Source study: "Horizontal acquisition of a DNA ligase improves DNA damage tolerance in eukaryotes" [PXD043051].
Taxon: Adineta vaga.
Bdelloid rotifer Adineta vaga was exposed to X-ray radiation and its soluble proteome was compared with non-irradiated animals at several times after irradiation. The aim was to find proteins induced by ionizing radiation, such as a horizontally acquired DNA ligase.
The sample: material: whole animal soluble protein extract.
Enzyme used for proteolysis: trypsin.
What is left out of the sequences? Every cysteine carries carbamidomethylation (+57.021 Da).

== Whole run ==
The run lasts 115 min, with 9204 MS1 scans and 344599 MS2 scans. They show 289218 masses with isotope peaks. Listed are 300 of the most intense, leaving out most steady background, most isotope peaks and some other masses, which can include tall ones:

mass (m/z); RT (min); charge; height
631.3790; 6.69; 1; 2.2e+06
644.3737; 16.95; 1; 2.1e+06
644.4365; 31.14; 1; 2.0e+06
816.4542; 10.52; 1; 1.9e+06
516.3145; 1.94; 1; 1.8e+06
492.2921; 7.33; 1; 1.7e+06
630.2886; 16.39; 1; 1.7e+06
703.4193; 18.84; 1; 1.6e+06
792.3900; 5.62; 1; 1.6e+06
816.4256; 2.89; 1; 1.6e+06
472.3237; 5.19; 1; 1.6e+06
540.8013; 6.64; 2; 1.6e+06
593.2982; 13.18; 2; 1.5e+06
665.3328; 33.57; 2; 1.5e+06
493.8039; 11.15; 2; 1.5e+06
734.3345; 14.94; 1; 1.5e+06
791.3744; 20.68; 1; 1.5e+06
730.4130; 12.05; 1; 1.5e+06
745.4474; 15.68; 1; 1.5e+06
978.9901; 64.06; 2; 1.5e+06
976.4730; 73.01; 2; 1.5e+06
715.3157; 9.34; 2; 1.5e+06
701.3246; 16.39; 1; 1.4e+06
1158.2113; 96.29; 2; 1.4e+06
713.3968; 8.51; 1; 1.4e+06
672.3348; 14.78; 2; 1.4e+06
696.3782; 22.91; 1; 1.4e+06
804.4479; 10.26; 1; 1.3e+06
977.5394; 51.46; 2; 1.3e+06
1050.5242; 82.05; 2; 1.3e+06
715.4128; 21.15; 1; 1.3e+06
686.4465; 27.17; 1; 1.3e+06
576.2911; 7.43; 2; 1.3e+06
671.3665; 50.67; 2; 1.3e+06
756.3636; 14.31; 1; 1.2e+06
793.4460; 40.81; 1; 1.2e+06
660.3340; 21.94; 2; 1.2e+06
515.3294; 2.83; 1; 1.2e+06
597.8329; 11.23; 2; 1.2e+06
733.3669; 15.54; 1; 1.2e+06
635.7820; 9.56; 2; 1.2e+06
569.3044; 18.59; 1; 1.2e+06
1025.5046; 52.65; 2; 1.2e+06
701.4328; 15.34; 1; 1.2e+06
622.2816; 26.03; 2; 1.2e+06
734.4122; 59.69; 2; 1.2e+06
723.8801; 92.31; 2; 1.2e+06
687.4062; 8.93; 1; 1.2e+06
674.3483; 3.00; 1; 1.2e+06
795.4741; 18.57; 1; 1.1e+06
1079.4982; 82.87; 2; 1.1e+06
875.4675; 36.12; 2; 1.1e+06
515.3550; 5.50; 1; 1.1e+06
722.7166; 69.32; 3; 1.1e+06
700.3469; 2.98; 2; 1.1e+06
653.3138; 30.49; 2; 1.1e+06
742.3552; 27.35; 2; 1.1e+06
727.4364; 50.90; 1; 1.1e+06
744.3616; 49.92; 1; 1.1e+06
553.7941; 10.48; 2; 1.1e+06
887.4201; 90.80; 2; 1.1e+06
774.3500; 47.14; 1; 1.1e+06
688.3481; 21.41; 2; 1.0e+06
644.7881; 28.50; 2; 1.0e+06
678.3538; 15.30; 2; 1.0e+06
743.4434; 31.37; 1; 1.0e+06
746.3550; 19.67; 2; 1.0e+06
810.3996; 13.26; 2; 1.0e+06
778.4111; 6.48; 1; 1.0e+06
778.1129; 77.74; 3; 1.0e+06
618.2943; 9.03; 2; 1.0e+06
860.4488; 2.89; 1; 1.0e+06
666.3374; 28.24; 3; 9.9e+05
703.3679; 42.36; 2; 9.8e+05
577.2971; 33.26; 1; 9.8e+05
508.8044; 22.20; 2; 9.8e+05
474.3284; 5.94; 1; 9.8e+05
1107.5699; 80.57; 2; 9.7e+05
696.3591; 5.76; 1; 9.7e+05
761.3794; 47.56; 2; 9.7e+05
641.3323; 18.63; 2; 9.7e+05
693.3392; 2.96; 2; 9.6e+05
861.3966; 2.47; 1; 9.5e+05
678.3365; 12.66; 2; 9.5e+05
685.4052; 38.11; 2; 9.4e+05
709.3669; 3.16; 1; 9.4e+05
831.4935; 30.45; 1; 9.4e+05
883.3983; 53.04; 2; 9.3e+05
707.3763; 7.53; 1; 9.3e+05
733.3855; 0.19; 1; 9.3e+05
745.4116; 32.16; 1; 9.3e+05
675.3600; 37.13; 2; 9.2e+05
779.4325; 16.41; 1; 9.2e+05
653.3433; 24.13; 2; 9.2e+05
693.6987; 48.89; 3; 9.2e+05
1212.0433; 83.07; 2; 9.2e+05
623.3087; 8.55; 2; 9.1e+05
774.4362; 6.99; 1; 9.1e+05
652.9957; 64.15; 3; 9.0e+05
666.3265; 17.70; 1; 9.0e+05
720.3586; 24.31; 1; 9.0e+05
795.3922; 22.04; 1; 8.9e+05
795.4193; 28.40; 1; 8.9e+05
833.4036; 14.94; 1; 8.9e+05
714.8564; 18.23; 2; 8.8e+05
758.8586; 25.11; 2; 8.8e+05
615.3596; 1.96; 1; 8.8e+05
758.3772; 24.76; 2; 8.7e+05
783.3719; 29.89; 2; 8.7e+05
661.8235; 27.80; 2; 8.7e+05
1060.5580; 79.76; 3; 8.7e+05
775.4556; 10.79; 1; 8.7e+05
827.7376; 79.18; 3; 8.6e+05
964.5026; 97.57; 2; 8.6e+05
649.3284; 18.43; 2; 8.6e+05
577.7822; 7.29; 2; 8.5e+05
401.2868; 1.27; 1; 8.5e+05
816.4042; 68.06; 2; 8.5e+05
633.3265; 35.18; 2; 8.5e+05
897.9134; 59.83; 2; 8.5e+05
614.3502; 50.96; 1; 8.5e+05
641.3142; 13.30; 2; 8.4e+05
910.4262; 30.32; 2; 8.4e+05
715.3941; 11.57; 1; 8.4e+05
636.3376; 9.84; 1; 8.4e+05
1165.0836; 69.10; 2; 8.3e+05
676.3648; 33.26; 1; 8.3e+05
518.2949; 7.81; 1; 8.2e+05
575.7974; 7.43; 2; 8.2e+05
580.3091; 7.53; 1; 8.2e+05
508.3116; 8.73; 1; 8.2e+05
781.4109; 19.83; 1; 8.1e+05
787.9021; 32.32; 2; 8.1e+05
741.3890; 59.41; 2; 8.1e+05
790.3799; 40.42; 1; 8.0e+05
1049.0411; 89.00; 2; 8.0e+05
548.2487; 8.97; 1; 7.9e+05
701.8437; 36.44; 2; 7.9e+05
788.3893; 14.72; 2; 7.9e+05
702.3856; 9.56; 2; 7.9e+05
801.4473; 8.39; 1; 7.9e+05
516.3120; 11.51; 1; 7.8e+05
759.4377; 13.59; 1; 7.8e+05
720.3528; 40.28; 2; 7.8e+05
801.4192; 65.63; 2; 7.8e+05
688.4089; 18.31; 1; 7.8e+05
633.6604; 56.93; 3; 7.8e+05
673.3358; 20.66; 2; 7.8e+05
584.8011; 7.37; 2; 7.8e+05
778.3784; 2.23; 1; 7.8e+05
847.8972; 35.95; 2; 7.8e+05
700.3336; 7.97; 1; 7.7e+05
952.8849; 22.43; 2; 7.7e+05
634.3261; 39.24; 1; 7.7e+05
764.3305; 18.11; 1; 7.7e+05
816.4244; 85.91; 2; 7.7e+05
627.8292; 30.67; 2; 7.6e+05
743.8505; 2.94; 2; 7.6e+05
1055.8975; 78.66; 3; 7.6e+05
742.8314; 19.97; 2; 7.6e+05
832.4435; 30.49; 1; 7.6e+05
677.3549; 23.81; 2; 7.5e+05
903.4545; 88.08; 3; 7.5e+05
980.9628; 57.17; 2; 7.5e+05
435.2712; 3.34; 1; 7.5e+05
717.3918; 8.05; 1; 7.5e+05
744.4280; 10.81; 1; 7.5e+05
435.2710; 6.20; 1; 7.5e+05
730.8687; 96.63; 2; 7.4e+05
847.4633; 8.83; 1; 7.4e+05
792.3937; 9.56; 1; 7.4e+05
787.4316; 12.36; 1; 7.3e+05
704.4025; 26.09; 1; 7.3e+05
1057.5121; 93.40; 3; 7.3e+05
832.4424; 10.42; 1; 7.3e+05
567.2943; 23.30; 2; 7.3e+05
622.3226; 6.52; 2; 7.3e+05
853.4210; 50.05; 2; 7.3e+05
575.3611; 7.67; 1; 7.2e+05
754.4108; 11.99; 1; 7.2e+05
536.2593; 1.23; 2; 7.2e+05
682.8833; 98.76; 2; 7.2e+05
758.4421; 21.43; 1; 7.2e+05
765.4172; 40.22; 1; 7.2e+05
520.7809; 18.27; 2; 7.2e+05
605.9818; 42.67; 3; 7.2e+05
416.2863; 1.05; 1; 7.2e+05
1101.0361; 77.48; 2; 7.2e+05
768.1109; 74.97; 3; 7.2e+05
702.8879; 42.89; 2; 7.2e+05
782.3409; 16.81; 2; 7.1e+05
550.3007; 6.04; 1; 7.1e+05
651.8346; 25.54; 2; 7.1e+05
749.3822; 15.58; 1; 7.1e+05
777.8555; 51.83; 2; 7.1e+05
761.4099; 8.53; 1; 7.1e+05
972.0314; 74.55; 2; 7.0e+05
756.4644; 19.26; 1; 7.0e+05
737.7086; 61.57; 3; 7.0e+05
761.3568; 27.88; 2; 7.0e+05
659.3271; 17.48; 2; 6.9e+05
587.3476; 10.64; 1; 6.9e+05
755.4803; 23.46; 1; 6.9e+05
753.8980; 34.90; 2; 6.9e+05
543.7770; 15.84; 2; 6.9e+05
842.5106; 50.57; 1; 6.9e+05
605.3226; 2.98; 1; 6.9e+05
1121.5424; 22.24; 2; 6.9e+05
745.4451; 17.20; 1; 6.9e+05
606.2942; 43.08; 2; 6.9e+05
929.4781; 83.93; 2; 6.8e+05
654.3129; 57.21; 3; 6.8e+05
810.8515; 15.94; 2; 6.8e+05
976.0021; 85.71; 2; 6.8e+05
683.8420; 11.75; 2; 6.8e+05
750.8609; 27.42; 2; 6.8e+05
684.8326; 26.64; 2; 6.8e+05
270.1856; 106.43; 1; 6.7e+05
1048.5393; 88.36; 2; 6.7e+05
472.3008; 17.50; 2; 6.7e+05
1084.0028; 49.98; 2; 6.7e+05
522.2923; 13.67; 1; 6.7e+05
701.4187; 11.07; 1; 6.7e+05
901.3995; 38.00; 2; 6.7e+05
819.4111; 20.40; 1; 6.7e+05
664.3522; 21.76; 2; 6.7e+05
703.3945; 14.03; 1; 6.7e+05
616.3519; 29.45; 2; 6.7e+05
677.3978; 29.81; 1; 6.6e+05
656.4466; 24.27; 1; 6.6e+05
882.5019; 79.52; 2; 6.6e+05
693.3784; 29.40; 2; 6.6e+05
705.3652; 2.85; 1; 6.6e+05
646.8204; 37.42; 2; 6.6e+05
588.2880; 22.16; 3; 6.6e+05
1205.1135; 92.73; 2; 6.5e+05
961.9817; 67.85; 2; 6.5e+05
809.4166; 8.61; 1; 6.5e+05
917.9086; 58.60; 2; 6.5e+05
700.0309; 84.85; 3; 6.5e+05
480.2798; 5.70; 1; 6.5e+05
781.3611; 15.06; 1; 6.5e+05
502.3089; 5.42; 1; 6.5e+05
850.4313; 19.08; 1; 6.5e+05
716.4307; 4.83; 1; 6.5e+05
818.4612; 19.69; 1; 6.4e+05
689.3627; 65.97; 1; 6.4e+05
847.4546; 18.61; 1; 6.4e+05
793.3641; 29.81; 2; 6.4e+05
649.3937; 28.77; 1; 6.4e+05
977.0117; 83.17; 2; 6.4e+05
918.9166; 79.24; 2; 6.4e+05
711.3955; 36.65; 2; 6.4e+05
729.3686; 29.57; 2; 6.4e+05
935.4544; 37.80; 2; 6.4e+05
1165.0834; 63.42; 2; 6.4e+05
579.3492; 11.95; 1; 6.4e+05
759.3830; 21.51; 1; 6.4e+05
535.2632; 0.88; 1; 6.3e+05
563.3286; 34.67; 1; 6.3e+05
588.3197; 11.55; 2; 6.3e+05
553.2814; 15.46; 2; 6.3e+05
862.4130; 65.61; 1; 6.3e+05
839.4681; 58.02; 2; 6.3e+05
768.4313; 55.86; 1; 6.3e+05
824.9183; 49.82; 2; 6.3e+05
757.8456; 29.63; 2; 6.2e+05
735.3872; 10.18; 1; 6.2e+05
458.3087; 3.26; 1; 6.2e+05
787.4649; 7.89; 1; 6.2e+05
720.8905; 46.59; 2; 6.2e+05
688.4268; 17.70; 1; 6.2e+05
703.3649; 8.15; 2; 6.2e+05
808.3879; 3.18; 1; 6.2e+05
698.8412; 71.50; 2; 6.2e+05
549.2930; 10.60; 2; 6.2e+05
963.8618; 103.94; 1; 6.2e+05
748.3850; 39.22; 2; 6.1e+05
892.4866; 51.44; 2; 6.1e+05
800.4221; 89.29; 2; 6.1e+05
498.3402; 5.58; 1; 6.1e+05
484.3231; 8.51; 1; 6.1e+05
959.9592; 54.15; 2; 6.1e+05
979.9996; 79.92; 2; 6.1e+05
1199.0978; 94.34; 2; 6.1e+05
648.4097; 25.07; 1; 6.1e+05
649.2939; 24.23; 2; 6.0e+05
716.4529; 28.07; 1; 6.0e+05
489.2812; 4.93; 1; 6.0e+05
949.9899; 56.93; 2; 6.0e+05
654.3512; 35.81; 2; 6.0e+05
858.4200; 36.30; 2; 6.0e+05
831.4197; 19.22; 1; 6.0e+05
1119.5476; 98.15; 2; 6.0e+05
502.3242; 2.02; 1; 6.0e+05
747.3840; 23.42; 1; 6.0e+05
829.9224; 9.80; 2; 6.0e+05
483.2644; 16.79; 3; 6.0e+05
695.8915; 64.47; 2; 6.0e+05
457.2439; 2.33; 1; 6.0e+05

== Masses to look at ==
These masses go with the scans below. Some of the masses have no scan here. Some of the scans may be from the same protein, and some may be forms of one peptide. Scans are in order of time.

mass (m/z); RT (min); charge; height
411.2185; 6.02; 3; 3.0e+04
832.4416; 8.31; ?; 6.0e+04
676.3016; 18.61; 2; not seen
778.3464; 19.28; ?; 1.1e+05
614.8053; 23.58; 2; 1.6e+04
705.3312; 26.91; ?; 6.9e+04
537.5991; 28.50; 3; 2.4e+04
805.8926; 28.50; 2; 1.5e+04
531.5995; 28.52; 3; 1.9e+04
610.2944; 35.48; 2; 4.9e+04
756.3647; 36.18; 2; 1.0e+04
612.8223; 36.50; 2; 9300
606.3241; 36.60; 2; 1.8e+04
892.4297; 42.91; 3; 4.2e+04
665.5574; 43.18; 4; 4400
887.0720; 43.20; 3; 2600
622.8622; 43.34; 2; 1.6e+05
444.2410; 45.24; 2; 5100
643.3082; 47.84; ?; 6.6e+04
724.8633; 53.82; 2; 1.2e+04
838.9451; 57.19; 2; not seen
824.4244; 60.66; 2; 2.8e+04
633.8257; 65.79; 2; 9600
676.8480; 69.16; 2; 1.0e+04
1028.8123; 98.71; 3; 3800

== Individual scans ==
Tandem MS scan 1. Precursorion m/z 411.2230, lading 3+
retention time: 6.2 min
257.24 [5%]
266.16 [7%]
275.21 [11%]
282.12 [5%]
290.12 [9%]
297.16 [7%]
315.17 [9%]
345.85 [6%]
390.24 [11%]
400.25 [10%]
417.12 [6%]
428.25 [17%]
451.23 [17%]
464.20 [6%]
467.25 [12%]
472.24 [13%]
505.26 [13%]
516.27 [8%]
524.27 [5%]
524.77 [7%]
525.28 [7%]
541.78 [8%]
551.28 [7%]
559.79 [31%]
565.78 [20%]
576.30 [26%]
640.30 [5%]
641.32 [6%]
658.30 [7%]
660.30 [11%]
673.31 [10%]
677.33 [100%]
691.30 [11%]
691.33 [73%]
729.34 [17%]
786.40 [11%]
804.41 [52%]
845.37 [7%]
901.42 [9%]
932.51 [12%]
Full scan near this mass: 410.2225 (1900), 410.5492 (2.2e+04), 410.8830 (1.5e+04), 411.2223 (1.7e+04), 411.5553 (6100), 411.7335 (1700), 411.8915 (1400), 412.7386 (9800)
Fragment ions: 275.21: y2 +KK | 390.24: y3 +D | 505.26: y4 +D | 576.30: y5 +A | 691.33: y6 +D | 804.41: y7 +I | 932.51: y8 +K | 524.27: y9(2+) +D | 559.79: y10(2+) +A | 428.25: b4 | 673.31: y6-H2O | 786.40: y7-H2O | 551.28: y10-NH3(2+) | 315.17: internal-ADK | 472.24: internal-DKID | 524.77: y9(2+)+i | 525.28: y9(2+)+2i
Peptide: LADKIDADDKK
P(correct): 0.99

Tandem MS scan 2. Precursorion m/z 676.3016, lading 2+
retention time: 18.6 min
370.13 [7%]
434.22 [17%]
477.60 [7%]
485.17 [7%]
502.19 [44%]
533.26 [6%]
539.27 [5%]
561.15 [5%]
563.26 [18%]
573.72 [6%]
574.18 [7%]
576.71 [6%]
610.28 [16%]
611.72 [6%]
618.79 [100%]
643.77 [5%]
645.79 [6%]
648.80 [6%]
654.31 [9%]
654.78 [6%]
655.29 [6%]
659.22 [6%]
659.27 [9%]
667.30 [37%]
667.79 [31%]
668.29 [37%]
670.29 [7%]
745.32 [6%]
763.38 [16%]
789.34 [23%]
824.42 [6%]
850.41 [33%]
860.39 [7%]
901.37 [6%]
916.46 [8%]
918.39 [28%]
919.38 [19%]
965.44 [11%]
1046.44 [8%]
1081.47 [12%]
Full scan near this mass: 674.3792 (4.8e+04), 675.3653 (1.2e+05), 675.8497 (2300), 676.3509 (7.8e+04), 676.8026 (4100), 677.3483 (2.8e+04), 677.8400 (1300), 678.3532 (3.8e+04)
Fragment ions: 434.22: y3 +QMR | 563.26: y4 +E | 763.38: y6 +SI | 850.41: y7 +S | 965.44: y8 +D | 618.79: y10(2+) +RD | 502.19: b4 | 789.34: b7 +SSI | 918.39: b8 +E | 1046.44: b9 +Q | 610.28: y10-NH3(2+) | 370.13: b3-NH3 | 485.17: b4-NH3 | 667.30: p-H2O(2+) | 667.79: p-NH3(2+) | 668.29: p-NH3(2+)+i
Peptide: DRDDSSIEQMR
P(correct): 0.99

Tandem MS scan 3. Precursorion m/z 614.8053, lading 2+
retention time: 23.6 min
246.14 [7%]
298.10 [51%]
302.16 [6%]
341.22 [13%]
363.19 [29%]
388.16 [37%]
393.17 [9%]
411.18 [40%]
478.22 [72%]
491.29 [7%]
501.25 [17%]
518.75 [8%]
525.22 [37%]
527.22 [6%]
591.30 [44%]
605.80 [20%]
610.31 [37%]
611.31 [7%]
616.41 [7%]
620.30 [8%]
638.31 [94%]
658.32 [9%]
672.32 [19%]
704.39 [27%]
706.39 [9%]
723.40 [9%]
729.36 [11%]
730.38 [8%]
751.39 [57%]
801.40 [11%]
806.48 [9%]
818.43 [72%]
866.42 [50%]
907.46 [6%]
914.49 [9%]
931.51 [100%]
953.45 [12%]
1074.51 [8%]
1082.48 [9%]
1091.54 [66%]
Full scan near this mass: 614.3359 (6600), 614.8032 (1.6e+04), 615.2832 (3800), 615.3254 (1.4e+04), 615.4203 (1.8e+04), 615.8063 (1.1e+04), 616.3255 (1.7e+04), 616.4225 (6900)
Fragment ions: 363.19: y3 +SEK | 478.22: y4 +D | 591.30: y5 +I | 704.39: y6 +L | 818.43: y7 +N | 931.51: y8 +I | 1091.54: y9 +C | 298.10: b2 +HC | 411.18: b3 +I | 525.22: b4 +N | 638.31: b5 +L | 751.39: b6 +I | 866.42: b7 +D | 953.45: b8 +S | 801.40: y7-NH3 | 914.49: y8-NH3 | 1074.51: y9-NH3 | 393.17: b3-H2O | 620.30: b5-H2O | 610.31: a5 | 723.40: a6 | 605.80: p-H2O(2+) | 388.16: internal-CIN | 501.25: internal-CINL
Peptide: HCINLIDSEK
P(correct): 0.99

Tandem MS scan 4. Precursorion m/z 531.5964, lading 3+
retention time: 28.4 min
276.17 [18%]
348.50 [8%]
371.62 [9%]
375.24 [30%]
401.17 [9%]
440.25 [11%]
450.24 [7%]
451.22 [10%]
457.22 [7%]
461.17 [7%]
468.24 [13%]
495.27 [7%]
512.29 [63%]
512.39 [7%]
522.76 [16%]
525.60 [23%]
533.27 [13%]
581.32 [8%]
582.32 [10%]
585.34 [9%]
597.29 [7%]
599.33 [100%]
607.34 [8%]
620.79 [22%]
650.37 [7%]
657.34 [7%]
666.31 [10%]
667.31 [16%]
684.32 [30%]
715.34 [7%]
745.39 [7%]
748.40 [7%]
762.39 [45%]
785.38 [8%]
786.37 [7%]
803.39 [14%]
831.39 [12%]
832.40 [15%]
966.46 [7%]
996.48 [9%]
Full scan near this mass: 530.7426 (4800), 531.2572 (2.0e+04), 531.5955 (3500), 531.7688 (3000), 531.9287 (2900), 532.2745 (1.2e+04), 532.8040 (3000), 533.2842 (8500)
Fragment ions: 276.17: y2 +TR | 375.24: y3 +V | 512.29: y4 +H | 599.33: y5 +S | 762.39: y6 +Y | 996.48: y8 +SF | 468.24: b4 | 597.29: b5 +E | 684.32: b6 +S | 831.39: b7 +F | 495.27: y4-NH3 | 581.32: y5-H2O | 667.31: y11-NH3(2+) | 450.24: b4-H2O | 451.22: b4-NH3 | 666.31: b6-H2O | 440.25: a4 | 803.39: a7 | 525.60: p-H2O(3+)
Peptide: ELD(-h2o)KESFYSHVTR
P(correct): 0.35
Could also be: E(-h2o)LDKESFYSHVTR - 0.30; ELDKE(-h2o)SFYSHVTR - 0.20; ELDKES(-h2o)FYSHVTR - 0.05

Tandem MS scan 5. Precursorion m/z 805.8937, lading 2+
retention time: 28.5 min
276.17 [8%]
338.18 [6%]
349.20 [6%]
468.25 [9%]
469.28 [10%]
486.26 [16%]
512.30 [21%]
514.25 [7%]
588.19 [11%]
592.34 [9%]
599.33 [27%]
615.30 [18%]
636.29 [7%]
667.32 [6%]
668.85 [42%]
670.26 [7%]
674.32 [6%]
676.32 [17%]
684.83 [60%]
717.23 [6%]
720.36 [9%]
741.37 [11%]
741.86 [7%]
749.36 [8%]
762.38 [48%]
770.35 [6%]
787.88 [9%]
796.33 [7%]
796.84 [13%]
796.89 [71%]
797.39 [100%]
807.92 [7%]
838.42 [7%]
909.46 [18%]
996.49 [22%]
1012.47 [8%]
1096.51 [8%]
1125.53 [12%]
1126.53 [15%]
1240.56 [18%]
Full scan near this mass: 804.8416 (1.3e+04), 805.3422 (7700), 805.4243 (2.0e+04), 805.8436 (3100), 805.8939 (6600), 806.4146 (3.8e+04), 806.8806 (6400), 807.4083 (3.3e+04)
Fragment ions: 276.17: y2 +TR | 512.30: y4 +HV | 599.33: y5 +S | 762.38: y6 +Y | 909.46: y7 +F | 996.49: y8 +S | 1125.53: y9 +E | 684.83: y11(2+) +DK | 741.37: y12(2+) +L | 486.26: b4 | 615.30: b5 +E | 1012.47: b8 +SFY | 676.32: y11-NH3(2+) | 468.25: b4-H2O | 796.89: p-H2O(2+) | 797.39: p-NH3(2+) | 338.18: internal-HVT | 1126.53: y9+i
Peptide: ELDKESFYSHVTR
P(correct): 0.90
Could also be: ELKDESFYSHVTR - 0.10

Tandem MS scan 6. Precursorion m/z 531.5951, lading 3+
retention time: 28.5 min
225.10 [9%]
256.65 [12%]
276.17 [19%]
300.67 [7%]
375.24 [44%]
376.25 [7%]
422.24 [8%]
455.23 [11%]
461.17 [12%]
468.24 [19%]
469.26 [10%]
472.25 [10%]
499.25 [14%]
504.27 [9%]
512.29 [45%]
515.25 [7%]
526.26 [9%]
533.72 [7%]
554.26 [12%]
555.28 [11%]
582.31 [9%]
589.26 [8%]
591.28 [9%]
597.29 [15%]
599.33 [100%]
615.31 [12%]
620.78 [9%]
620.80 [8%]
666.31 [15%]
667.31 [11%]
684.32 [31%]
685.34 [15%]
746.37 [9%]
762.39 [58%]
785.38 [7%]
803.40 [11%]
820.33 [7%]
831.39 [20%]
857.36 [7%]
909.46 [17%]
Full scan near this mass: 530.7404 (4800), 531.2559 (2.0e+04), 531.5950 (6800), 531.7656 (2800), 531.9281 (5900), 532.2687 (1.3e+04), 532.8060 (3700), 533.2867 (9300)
Fragment ions: 276.17: y2 +TR | 375.24: y3 +V | 512.29: y4 +H | 256.65: y4(2+) | 599.33: y5 +S | 762.39: y6 +Y | 909.46: y7 +F | 455.23: y7(2+) | 468.24: b4 | 597.29: b5 +E | 684.32: b6 +S | 831.39: b7 +F | 582.31: y5-NH3 | 554.26: y9-H2O(2+) | 666.31: b6-H2O | 803.40: a7 | 225.10: internal-SH
Peptide: (pyro)-ELDKESFYSHVTR
P(correct): 0.40
Could also be: none of these - 0.60

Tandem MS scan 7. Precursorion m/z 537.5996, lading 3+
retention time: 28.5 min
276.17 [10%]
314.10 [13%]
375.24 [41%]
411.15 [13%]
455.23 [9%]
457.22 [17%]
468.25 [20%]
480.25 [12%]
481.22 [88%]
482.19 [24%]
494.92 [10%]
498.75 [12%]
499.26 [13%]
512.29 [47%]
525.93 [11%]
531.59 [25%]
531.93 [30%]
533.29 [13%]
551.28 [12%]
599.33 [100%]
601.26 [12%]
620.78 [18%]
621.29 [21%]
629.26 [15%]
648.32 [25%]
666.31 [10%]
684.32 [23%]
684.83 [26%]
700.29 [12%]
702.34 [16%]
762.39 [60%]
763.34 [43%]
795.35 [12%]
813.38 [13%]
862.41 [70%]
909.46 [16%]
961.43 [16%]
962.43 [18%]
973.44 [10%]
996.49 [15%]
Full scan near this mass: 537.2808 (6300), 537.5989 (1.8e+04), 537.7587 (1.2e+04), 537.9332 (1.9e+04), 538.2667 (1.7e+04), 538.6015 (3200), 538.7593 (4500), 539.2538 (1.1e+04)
The same neutral mass as scan 5, in a different charge state and at about the same time. Shared peaks include that scan's y2, y4, y5, y6, y7, y8 and y11(2+).
Fragment ions: 276.17: y2 +TR | 375.24: y3 +V | 512.29: y4 +H | 599.33: y5 +S | 762.39: y6 +Y | 909.46: y7 +F | 455.23: y7(2+) | 996.49: y8 +S | 498.75: y8(2+) | 684.83: y11(2+) +DKE | 702.34: b6 | 468.25: b4-H2O | 684.32: b6-H2O | 531.59: p-H2O(3+) | 531.93: p-NH3(3+) | 499.26: y8(2+)+i
Peptide: ELDKESFYSHVTR
P(correct): 0.99

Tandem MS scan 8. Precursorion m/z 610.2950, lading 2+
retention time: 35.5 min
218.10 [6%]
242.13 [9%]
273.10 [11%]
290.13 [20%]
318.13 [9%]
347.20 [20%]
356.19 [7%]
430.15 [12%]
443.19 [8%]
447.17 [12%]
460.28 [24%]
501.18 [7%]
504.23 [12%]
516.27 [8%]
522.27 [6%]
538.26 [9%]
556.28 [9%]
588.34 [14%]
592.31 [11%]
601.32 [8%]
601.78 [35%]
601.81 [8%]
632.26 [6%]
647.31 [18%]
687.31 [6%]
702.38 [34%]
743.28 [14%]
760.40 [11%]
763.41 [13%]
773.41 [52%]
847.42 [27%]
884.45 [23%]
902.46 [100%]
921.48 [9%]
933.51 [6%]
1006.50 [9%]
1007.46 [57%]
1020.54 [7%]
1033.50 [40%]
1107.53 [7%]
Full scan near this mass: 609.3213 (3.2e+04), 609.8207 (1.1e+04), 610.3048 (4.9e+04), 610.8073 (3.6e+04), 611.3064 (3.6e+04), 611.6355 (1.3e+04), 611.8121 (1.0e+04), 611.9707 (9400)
Fragment ions: 347.20: y3 +AEK | 460.28: y4 +L | 588.34: y5 +Q | 702.38: y6 +N | 773.41: y7 +A | 902.46: y8 +E | 1033.50: y9 +M | 318.13: b2 +WM | 447.17: b3 +E | 632.26: b5 +AN | 884.45: y8-H2O | 743.28: b6-NH3 | 290.13: a2 | 601.78: p-NH3(2+) | 356.19: internal-NQL | 443.19: internal-EANQ
Peptide: WMEANQLAEK
P(correct): 0.99
Probably mixed in: LVCSLMFHGR (2+), giving 647.31: y5 | 760.40: y6 | 847.42: y7 | 1007.46: y8

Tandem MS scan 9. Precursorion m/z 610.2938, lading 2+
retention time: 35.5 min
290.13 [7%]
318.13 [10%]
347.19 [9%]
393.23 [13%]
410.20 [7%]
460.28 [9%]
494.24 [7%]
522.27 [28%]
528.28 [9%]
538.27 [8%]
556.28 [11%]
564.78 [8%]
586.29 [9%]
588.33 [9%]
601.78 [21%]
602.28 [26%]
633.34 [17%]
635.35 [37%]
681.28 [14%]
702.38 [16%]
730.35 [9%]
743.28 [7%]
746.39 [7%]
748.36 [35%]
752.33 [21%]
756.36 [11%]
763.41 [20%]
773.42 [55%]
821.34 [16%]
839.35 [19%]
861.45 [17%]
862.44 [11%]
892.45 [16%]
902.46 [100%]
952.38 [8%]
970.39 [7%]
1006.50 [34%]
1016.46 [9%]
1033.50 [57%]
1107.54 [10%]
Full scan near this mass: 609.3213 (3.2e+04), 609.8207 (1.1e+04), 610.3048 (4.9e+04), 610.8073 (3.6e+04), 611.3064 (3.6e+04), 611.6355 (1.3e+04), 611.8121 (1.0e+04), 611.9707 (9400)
Same precursor as scan 8 and at about the same time. The peaks in common include that scan's b2, y3, y4, y5, y6, y7, y8 and y9.
Fragment ions: 347.19: y3 +AEK | 460.28: y4 +L | 588.33: y5 +Q | 702.38: y6 +N | 773.42: y7 +A | 902.46: y8 +E | 1033.50: y9 +M | 318.13: b2 +WM | 1016.46: y9-NH3 | 743.28: b6-NH3 | 290.13: a2 | 601.78: p-NH3(2+) | 602.28: p-NH3(2+)+i
Peptide: WMEANQLAEK
P(correct): 0.99

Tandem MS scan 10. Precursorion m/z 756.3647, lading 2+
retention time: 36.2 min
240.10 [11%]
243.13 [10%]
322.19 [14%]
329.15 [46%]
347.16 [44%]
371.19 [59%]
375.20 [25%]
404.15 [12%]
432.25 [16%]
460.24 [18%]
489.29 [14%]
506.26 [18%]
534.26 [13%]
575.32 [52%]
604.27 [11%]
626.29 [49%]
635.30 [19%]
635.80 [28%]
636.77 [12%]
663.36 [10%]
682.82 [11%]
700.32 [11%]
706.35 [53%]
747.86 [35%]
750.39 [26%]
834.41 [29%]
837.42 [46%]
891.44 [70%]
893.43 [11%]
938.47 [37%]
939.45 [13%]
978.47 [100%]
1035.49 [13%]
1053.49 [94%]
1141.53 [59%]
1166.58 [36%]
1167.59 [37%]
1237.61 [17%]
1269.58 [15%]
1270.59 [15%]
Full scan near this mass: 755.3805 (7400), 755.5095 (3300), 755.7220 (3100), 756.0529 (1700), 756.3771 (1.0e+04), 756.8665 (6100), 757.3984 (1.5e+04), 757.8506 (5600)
Fragment ions: 375.20: y3 +GE(me)R | 575.32: y5 +SI | 706.35: y6 +M | 834.41: y7 +Q | 891.44: y8 +G | 978.47: y9 +S | 1141.53: y10 +Y | 1269.58: y11 +Q | 635.30: y11(2+) | 243.13: b2 +VE(me) | 371.19: b3 +Q | 534.26: b4 +Y | 626.29: y11-H2O(2+) | 506.26: a4 | 747.86: p-NH3(2+) | 635.80: y11(2+)+i | 1270.59: y11+i
Peptide: VE(me)QYSGQMSIGE(me)R
P(correct): 0.80
Could also be: VE(me)QYSGQMSIGER(me) - 0.05

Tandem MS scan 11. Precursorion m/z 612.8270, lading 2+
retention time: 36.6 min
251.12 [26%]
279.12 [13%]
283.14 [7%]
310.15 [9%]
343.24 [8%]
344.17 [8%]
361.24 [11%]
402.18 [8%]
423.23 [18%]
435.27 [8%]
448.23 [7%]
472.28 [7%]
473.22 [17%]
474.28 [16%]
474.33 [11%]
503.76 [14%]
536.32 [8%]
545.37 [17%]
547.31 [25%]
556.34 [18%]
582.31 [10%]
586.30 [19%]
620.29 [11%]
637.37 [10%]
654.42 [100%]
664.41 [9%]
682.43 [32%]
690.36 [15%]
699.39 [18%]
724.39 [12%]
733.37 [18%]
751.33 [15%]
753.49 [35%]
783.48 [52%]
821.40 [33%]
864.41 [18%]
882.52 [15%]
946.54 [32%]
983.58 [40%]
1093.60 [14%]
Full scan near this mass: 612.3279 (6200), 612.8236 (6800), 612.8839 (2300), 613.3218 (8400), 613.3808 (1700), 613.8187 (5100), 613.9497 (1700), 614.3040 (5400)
Fragment ions: 361.24: y3 +LTK | 474.33: y4 +I | 545.37: y5 +A | 682.43: y6 +H | 783.48: y7 +T | 946.54: y8 +Y | 1093.60: y9 +F | 547.31: y9(2+) | 279.12: b2 +MF | 751.33: b6 | 864.41: b7 +I | 343.24: y3-H2O | 664.41: y6-H2O | 251.12: a2 | 310.15: internal-THA | 402.18: internal-YTH | 423.23: internal-THAI | 435.27: internal-HAIL | 473.22: internal-YTHA
Peptide: MFYTHAILTK
P(correct): 0.99

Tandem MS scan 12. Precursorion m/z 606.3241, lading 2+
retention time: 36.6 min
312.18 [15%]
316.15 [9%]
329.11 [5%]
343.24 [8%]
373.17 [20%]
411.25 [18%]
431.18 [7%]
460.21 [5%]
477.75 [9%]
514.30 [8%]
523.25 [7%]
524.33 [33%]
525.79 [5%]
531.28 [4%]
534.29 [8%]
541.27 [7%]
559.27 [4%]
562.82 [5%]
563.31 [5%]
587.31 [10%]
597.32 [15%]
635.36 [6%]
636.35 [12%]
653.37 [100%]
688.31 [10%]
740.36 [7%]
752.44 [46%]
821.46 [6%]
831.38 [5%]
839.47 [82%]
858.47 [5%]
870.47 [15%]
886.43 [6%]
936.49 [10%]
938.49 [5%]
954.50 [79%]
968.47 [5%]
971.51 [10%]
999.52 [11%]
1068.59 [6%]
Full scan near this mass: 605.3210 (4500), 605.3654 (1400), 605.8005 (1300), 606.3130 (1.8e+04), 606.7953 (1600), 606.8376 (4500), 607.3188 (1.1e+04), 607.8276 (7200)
Fragment ions: 312.18: y2 +HR | 411.25: y3 +V | 524.33: y4 +L | 653.37: y5 +E | 752.44: y6 +V | 839.47: y7 +S | 954.50: y8 +D | 477.75: y8(2+) | 534.29: y9(2+) +L | 373.17: b4 | 460.21: b5 +S | 559.27: b6 +V | 688.31: b7 +E | 635.36: y5-H2O | 636.35: y5-NH3 | 821.46: y7-H2O | 936.49: y8-H2O | 541.27: b6-H2O | 531.28: a6 | 597.32: p-H2O(2+) | 431.18: internal-DSVE
Peptide: SGLDSVELVHR
P(correct): 0.99

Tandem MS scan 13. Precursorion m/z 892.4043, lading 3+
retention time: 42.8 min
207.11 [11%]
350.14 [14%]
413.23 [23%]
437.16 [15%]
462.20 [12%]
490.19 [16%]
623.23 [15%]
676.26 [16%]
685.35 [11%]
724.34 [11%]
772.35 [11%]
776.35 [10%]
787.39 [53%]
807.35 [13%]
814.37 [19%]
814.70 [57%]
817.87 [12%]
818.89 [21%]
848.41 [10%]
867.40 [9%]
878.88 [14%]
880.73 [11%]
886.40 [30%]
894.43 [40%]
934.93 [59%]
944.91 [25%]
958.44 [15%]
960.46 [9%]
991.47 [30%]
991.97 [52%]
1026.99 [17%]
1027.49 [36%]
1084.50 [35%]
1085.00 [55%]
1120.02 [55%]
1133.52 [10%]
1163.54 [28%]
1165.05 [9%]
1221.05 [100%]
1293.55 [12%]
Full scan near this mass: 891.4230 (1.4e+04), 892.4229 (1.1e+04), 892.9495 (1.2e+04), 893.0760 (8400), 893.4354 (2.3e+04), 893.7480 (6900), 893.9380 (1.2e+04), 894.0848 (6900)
Fragment ions: 413.23: y3 +HTR | 207.11: y3(2+) | 787.39: y6 +PNY | 958.44: y8 +GN | 817.87: y14(2+) | 934.93: y16(2+) +SF | 991.47: y17(2+) +L | 1026.99: y18(2+) +A | 1084.50: y19(2+) +D | 623.23: b6 | 807.35: b8 +AL | 1293.55: b12 | 772.35: b14(2+) +HL | 944.91: b18(2+) | 490.19: b5-H2O | 676.26: b7-H2O | 878.88: b17-H2O(2+) | 886.40: p-H2O(3+) | 350.14: internal-FDS | 437.16: internal-FDSS | 991.97: y17(2+)+i | 1027.49: y18(2+)+i | 1085.00: y19(2+)+i
Peptide: AFDSSDALSFHDHLSSGNPNYHTR
P(correct): 0.90

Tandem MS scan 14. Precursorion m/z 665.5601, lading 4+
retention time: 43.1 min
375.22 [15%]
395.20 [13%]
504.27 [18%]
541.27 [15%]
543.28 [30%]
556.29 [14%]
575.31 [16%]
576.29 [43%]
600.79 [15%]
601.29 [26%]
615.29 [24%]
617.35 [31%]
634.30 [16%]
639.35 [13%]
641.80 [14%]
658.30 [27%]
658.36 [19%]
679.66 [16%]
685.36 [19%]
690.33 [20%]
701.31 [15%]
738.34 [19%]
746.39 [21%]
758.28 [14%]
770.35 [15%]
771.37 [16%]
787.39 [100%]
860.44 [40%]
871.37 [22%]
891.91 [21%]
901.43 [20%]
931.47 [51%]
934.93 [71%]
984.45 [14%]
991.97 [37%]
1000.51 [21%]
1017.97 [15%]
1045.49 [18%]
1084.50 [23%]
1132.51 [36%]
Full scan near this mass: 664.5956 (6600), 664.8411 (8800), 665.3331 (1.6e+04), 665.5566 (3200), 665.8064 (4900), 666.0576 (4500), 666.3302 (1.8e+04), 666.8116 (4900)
Fragment ions: 576.29: y4 | 690.33: y5 +N | 787.39: y6 +P | 901.43: y7 +N | 1045.49: y9 +SG | 1132.51: y10 +S | 934.93: y16(2+) | 1084.50: y19(2+) +DAL | 770.35: y6-NH3 | 1017.97: y18-H2O(2+)
Peptide: AFDSADALSFHDHLSSGNPNYHTR
P(correct): 0.90

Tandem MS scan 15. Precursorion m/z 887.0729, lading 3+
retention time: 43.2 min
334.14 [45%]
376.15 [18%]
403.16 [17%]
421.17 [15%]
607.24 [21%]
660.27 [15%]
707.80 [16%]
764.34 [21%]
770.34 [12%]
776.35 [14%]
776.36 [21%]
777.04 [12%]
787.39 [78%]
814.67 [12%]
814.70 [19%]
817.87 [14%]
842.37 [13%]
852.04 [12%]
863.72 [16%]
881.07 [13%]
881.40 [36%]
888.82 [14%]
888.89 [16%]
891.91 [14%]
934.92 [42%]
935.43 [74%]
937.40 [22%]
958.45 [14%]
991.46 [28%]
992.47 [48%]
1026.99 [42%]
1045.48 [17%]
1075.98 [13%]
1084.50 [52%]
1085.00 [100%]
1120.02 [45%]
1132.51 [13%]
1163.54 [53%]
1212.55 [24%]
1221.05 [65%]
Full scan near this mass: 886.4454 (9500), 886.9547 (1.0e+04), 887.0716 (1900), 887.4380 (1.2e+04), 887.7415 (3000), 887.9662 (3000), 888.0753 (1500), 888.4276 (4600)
The same neutral mass as scan 14, in a different charge state and at about the same time. Shared peaks include that scan's y6, y9, y10, y16(2+) and y19(2+).
Fragment ions: 787.39: y6 | 958.45: y8 +GN | 1045.48: y9 +S | 1132.51: y10 +S | 817.87: y14(2+) | 934.92: y16(2+) +SF | 991.46: y17(2+) +L | 1026.99: y18(2+) +A | 1084.50: y19(2+) +D | 1120.02: y20(2+) +A | 1163.54: y21(2+) +S | 1221.05: y22(2+) +D | 334.14: b3 +AFD | 421.17: b4 +S | 607.24: b6 +AD | 707.80: b13(2+) | 764.34: b14(2+) +L | 1075.98: y19-NH3(2+) | 403.16: b4-H2O | 660.27: b7-H2O | 842.37: b16-H2O(2+) | 881.07: p-H2O(3+) | 881.40: p-NH3(3+) | 935.43: y16(2+)+i | 1085.00: y19(2+)+i
Peptide: AFDSADALSFHDHLSSGNPNYHTR
P(correct): 0.99

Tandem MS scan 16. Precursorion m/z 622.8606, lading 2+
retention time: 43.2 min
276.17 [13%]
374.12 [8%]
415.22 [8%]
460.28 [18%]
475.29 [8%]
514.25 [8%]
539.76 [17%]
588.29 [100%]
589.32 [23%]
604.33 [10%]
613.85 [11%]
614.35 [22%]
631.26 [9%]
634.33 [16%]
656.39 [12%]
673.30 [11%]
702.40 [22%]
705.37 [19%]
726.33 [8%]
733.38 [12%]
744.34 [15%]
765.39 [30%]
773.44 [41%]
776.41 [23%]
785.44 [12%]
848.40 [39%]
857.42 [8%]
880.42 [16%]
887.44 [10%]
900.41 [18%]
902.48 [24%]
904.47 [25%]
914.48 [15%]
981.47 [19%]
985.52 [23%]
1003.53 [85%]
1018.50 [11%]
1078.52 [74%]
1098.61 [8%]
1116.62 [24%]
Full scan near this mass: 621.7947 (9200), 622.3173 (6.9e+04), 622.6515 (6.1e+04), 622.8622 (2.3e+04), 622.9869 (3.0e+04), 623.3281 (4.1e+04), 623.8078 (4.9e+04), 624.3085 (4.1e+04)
Fragment ions: none made
Peptide: no peptide assigned

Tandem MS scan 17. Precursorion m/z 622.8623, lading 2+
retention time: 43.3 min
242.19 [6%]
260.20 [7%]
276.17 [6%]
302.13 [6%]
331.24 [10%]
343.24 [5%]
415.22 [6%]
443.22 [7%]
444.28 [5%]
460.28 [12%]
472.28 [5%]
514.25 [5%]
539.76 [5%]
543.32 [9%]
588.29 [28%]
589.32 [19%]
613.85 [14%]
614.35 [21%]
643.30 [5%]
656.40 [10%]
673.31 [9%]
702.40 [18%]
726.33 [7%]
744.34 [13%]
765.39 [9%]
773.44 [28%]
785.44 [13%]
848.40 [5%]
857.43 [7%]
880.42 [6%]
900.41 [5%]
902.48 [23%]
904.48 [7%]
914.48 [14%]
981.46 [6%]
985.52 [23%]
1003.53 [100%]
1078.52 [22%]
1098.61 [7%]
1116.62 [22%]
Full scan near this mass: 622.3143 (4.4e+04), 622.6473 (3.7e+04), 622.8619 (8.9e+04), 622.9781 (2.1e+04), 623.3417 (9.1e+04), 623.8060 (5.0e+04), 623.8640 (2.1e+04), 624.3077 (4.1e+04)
Fragment ions: none made
Peptide: none found

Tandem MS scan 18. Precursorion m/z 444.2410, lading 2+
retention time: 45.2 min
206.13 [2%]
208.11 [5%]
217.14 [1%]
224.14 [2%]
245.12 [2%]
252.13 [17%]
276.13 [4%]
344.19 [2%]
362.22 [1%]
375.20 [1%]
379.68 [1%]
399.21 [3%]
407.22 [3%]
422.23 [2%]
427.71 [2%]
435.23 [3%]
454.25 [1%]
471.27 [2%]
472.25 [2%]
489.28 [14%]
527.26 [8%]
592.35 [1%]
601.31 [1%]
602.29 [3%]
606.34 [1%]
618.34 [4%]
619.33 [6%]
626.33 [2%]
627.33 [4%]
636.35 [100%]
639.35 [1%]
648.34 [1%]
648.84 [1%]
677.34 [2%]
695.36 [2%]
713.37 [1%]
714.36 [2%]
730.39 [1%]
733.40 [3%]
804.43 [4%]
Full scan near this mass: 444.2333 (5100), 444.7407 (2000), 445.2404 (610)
Fragment ions: 489.28: y4 | 636.35: y5 +F | 733.40: y6 +P | 252.13: b3 +GPP | 399.21: b4 +F | 527.26: b5 +Q | 626.33: b6 +V | 713.37: b7 +S | 245.12: y2-NH3 | 344.19: y3-NH3 | 471.27: y4-H2O | 472.25: y4-NH3 | 618.34: y5-H2O | 619.33: y5-NH3 | 695.36: b7-H2O | 224.14: a3 | 435.23: p-H2O(2+) | 276.13: internal-FQ | 375.20: internal-FQV
Peptide: GPPFQVSR
P(correct): 0.98

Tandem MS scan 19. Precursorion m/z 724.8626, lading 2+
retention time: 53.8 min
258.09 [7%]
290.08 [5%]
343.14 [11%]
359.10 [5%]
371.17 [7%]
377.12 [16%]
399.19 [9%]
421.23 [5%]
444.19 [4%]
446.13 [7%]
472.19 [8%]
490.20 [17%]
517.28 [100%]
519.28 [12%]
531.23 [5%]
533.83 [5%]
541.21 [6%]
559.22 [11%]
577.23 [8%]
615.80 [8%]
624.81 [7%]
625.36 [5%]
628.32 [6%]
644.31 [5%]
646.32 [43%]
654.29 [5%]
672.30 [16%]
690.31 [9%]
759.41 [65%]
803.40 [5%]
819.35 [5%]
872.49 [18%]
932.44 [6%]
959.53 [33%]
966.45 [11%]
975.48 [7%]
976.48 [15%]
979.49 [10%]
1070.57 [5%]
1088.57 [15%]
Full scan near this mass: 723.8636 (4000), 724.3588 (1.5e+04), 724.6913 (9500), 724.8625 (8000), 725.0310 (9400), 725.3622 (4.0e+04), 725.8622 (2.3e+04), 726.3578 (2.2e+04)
Fragment ions: 517.28: y4 | 646.32: y5 +E | 759.41: y6 +L | 872.49: y7 +I | 959.53: y8 +S | 1088.57: y9 +E | 624.81: y10(2+) +C | 490.20: b4 | 577.23: b5 +S | 690.31: b6 +I | 803.40: b7 +L | 932.44: b8 +E | 628.32: y5-H2O | 1070.57: y9-H2O | 615.80: y10-H2O(2+) | 343.14: b3-H2O | 472.19: b4-H2O | 559.22: b5-H2O | 672.30: b6-H2O | 258.09: internal-PC | 290.08: internal-CE | 359.10: internal-SCE-H2O | 371.17: internal-PCL | 377.12: internal-SCE
Peptide: LSCESILEPCLK
P(correct): 0.99

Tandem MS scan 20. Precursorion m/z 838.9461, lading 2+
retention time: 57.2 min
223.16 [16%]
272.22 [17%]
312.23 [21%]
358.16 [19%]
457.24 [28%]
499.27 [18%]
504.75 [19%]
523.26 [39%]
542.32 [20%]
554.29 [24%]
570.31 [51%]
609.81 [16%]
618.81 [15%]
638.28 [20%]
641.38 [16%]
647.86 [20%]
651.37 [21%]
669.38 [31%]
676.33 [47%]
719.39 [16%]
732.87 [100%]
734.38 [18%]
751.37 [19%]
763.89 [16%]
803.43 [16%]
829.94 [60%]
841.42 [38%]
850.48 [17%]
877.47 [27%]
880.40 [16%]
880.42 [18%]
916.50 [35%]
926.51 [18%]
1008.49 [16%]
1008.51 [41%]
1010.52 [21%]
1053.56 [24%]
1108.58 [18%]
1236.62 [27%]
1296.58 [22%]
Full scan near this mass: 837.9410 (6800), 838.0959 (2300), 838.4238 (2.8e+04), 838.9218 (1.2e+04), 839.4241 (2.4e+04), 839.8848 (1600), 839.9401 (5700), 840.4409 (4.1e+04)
Fragment ions: none made
Peptide: none found

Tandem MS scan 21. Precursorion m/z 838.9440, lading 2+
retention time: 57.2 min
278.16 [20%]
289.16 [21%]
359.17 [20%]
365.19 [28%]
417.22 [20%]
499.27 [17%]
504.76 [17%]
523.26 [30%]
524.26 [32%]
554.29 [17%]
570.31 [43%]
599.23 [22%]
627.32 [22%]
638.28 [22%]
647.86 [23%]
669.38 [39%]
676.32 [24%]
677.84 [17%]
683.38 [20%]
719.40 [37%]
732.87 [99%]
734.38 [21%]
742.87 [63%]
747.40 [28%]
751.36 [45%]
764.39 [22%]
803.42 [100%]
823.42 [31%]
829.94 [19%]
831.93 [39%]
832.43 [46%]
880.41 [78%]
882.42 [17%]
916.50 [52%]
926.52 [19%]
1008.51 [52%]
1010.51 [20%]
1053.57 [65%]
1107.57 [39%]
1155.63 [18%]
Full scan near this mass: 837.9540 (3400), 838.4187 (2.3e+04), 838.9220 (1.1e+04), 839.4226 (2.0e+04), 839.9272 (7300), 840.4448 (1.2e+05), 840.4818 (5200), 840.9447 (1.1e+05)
Fragment ions: none made
Peptide: no confident match

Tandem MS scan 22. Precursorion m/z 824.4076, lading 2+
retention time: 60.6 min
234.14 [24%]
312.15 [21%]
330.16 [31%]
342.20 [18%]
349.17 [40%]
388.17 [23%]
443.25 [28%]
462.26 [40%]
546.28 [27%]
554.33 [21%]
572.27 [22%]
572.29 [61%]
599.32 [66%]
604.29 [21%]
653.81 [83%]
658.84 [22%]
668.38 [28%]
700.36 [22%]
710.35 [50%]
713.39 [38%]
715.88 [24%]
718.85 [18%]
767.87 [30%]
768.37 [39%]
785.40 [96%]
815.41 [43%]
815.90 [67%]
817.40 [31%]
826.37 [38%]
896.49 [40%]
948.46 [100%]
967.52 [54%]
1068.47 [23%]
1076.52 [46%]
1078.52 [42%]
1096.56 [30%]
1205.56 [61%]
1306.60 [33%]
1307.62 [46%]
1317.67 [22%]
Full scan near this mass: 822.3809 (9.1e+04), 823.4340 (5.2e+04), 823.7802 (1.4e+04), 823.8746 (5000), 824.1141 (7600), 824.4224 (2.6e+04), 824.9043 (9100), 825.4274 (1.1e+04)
Fragment ions: none made
Peptide: none found

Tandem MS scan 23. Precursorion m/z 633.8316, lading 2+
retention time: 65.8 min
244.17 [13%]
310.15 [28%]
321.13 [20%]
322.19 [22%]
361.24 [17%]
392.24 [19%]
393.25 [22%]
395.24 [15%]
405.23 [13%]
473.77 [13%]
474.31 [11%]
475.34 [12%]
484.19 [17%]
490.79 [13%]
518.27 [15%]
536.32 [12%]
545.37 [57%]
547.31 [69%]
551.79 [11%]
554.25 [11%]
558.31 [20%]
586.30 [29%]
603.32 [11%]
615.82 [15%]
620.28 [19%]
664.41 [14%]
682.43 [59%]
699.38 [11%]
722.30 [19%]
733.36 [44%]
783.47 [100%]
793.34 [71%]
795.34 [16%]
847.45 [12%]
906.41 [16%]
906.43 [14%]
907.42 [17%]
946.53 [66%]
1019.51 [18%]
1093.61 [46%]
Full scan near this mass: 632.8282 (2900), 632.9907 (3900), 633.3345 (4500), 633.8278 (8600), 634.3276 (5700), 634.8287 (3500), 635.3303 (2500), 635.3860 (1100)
Relative to scan 11, the neutral mass is about 42.01 Da heavier. Shared peaks include scan 11's y3, y5, y6, y7, y8, y9 and y9(2+). Shifted by that mass: that scan's b2 to 321.13, b6 to 793.34, b7 to 906.41.
Fragment ions: 361.24: y3 +LTK | 545.37: y5 +AI | 682.43: y6 +H | 783.47: y7 +T | 392.24: y7(2+) | 946.53: y8 +Y | 473.77: y8(2+) | 1093.61: y9 +F | 547.31: y9(2+) | 321.13: b2 +(ac)-MF | 484.19: b3 +Y | 722.30: b5 +TH | 793.34: b6 +A | 906.41: b7 +I | 1019.51: b8 +L | 664.41: y6-H2O | 907.42: b7+i
Peptide: (ac)-MFYTHAILTK
P(correct): 0.99

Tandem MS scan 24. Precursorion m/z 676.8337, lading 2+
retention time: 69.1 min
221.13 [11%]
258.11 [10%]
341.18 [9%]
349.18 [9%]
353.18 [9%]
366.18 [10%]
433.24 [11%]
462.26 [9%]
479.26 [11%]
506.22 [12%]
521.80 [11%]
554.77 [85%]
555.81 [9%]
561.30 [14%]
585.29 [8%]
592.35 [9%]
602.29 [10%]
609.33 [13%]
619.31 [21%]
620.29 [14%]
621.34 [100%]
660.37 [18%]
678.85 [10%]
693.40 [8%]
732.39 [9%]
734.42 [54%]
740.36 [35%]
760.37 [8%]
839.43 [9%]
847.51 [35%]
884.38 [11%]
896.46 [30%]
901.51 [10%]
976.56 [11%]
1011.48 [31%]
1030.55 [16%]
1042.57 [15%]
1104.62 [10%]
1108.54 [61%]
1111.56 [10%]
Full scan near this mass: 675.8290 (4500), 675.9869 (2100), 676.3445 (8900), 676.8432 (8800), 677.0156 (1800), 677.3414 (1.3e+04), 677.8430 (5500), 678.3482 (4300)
Fragment ions: 349.18: y3 +SDK | 462.26: y4 +L | 609.33: y5 +F | 740.36: y6 +M | 839.43: y7 +V | 896.46: y8 +G | 1011.48: y9 +D | 1108.54: y10 +P | 554.77: y10(2+) | 620.29: y11(2+) +M
Peptide: IMPDGVMFLSDK
P(correct): 0.99

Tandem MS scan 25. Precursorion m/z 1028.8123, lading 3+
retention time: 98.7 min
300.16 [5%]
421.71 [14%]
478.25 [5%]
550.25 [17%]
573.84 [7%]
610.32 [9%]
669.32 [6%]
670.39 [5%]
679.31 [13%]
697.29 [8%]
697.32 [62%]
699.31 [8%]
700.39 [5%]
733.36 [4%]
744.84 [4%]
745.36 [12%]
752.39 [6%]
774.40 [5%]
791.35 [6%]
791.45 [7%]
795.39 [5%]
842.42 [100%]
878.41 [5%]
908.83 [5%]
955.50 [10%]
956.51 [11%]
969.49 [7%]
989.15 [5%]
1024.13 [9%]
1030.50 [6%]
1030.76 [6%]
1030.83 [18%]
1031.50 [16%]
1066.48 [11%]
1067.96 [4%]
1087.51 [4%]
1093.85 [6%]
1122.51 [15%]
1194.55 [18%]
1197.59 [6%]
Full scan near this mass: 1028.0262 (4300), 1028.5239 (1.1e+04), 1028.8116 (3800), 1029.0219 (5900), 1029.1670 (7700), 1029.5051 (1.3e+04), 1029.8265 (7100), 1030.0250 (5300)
Fragment ions: 745.36: y7 | 842.42: y8 +P | 421.71: y8(2+) | 955.50: y9 +I | 478.25: y9(2+) | 1194.55: y22(2+) | 550.25: b5 | 697.32: b6 +F | 878.41: y16-H2O(2+) | 679.31: b6-H2O | 669.32: a6 | 956.51: y9+i
Peptide: SDSLFFPPMTTSMDNLMDVIPGPMSPTR
P(correct): 0.60
Could also be: none of these - 0.40

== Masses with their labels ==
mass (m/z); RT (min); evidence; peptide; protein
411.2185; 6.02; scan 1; LADKIDADDKK; Heat shock protein 70 (A0A815IB00)
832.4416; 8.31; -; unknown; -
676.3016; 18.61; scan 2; DRDDSSIEQMR; a variant or close relative of Uncharacterized protein (A0A814X4U3)
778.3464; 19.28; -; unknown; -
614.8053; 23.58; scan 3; HCINLIDSEK; Nucleolar 27S pre-rRNA processing Urb2/Npa2 C-terminal domain-containing protein (A0A814UH67)
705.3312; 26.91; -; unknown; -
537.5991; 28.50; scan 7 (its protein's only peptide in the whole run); ELDKESFYSHVTR; Ubiquitin carboxyl-terminal hydrolase (A0A813SSN1) (rests on one peptide)
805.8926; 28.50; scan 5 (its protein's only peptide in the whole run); ELDKESFYSHVTR; Ubiquitin carboxyl-terminal hydrolase (A0A813SSN1) (rests on one peptide)
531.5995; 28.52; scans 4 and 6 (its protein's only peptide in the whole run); (pyro)-ELDKESFYSHVTR (only a guess); Ubiquitin carboxyl-terminal hydrolase (A0A813SSN1), if the peptide is right (rests on one peptide)
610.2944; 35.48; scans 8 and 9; WMEANQLAEK; Heat shock protein 70 (A0A815IB00)
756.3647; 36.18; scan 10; VE(me)QYSGQMSIGE(me)R (site uncertain); Nucleolar 27S pre-rRNA processing Urb2/Npa2 C-terminal domain-containing protein (A0A814UH67)
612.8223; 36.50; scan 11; MFYTHAILTK; Uncharacterized protein (A0A814X4U3)
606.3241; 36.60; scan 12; SGLDSVELVHR; Nucleolar 27S pre-rRNA processing Urb2/Npa2 C-terminal domain-containing protein (A0A814UH67)
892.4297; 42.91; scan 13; AFDSSDALSFHDHLSSGNPNYHTR; a variant or close relative of Uncharacterized protein (A0A814X4U3)
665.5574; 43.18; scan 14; AFDSADALSFHDHLSSGNPNYHTR; Uncharacterized protein (A0A814X4U3)
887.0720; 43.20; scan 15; AFDSADALSFHDHLSSGNPNYHTR; Uncharacterized protein (A0A814X4U3)
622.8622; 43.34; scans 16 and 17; unknown; -
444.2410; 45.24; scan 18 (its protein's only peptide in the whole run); GPPFQVSR; Uncharacterized protein (A0A819HTB5) (rests on one peptide)
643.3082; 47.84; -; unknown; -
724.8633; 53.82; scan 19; LSCESILEPCLK; Uncharacterized protein (A0A814X4U3)
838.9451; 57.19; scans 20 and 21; unknown; -
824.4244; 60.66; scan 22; unknown; -
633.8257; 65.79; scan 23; (ac)-MFYTHAILTK; Uncharacterized protein (A0A814X4U3)
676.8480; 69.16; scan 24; IMPDGVMFLSDK; Uncharacterized protein (A0A814X4U3)
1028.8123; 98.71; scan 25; SDSLFFPPMTTSMDNLMDVIPGPMSPTR (uncertain); Uncharacterized protein (A0A814X4U3), if the peptide is right

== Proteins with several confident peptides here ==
- Scans 1, 8 and 9: 2 peptides of Heat shock protein 70 (XAT740_LOCUS32156, A0A815IB00, Adineta ricciae). These scans cover residues 559-569 and 581-590 of its 648 residues.
- Scans 2, 11, 13, 14, 15, 19, 23 and 24: 6 peptides of Uncharacterized protein (XAT740_LOCUS24211, A0A814X4U3, Adineta ricciae) or of its close relatives. Scan 25 may belong here too.
- Scans 3, 10 and 12: 3 peptides of Nucleolar 27S pre-rRNA processing Urb2/Npa2 C-terminal domain-containing protein (XAT740_LOCUS22285, A0A814UH67, Adineta ricciae). These scans cover residues 51-61, 330-339 and 1242-1254 of its 1274 residues.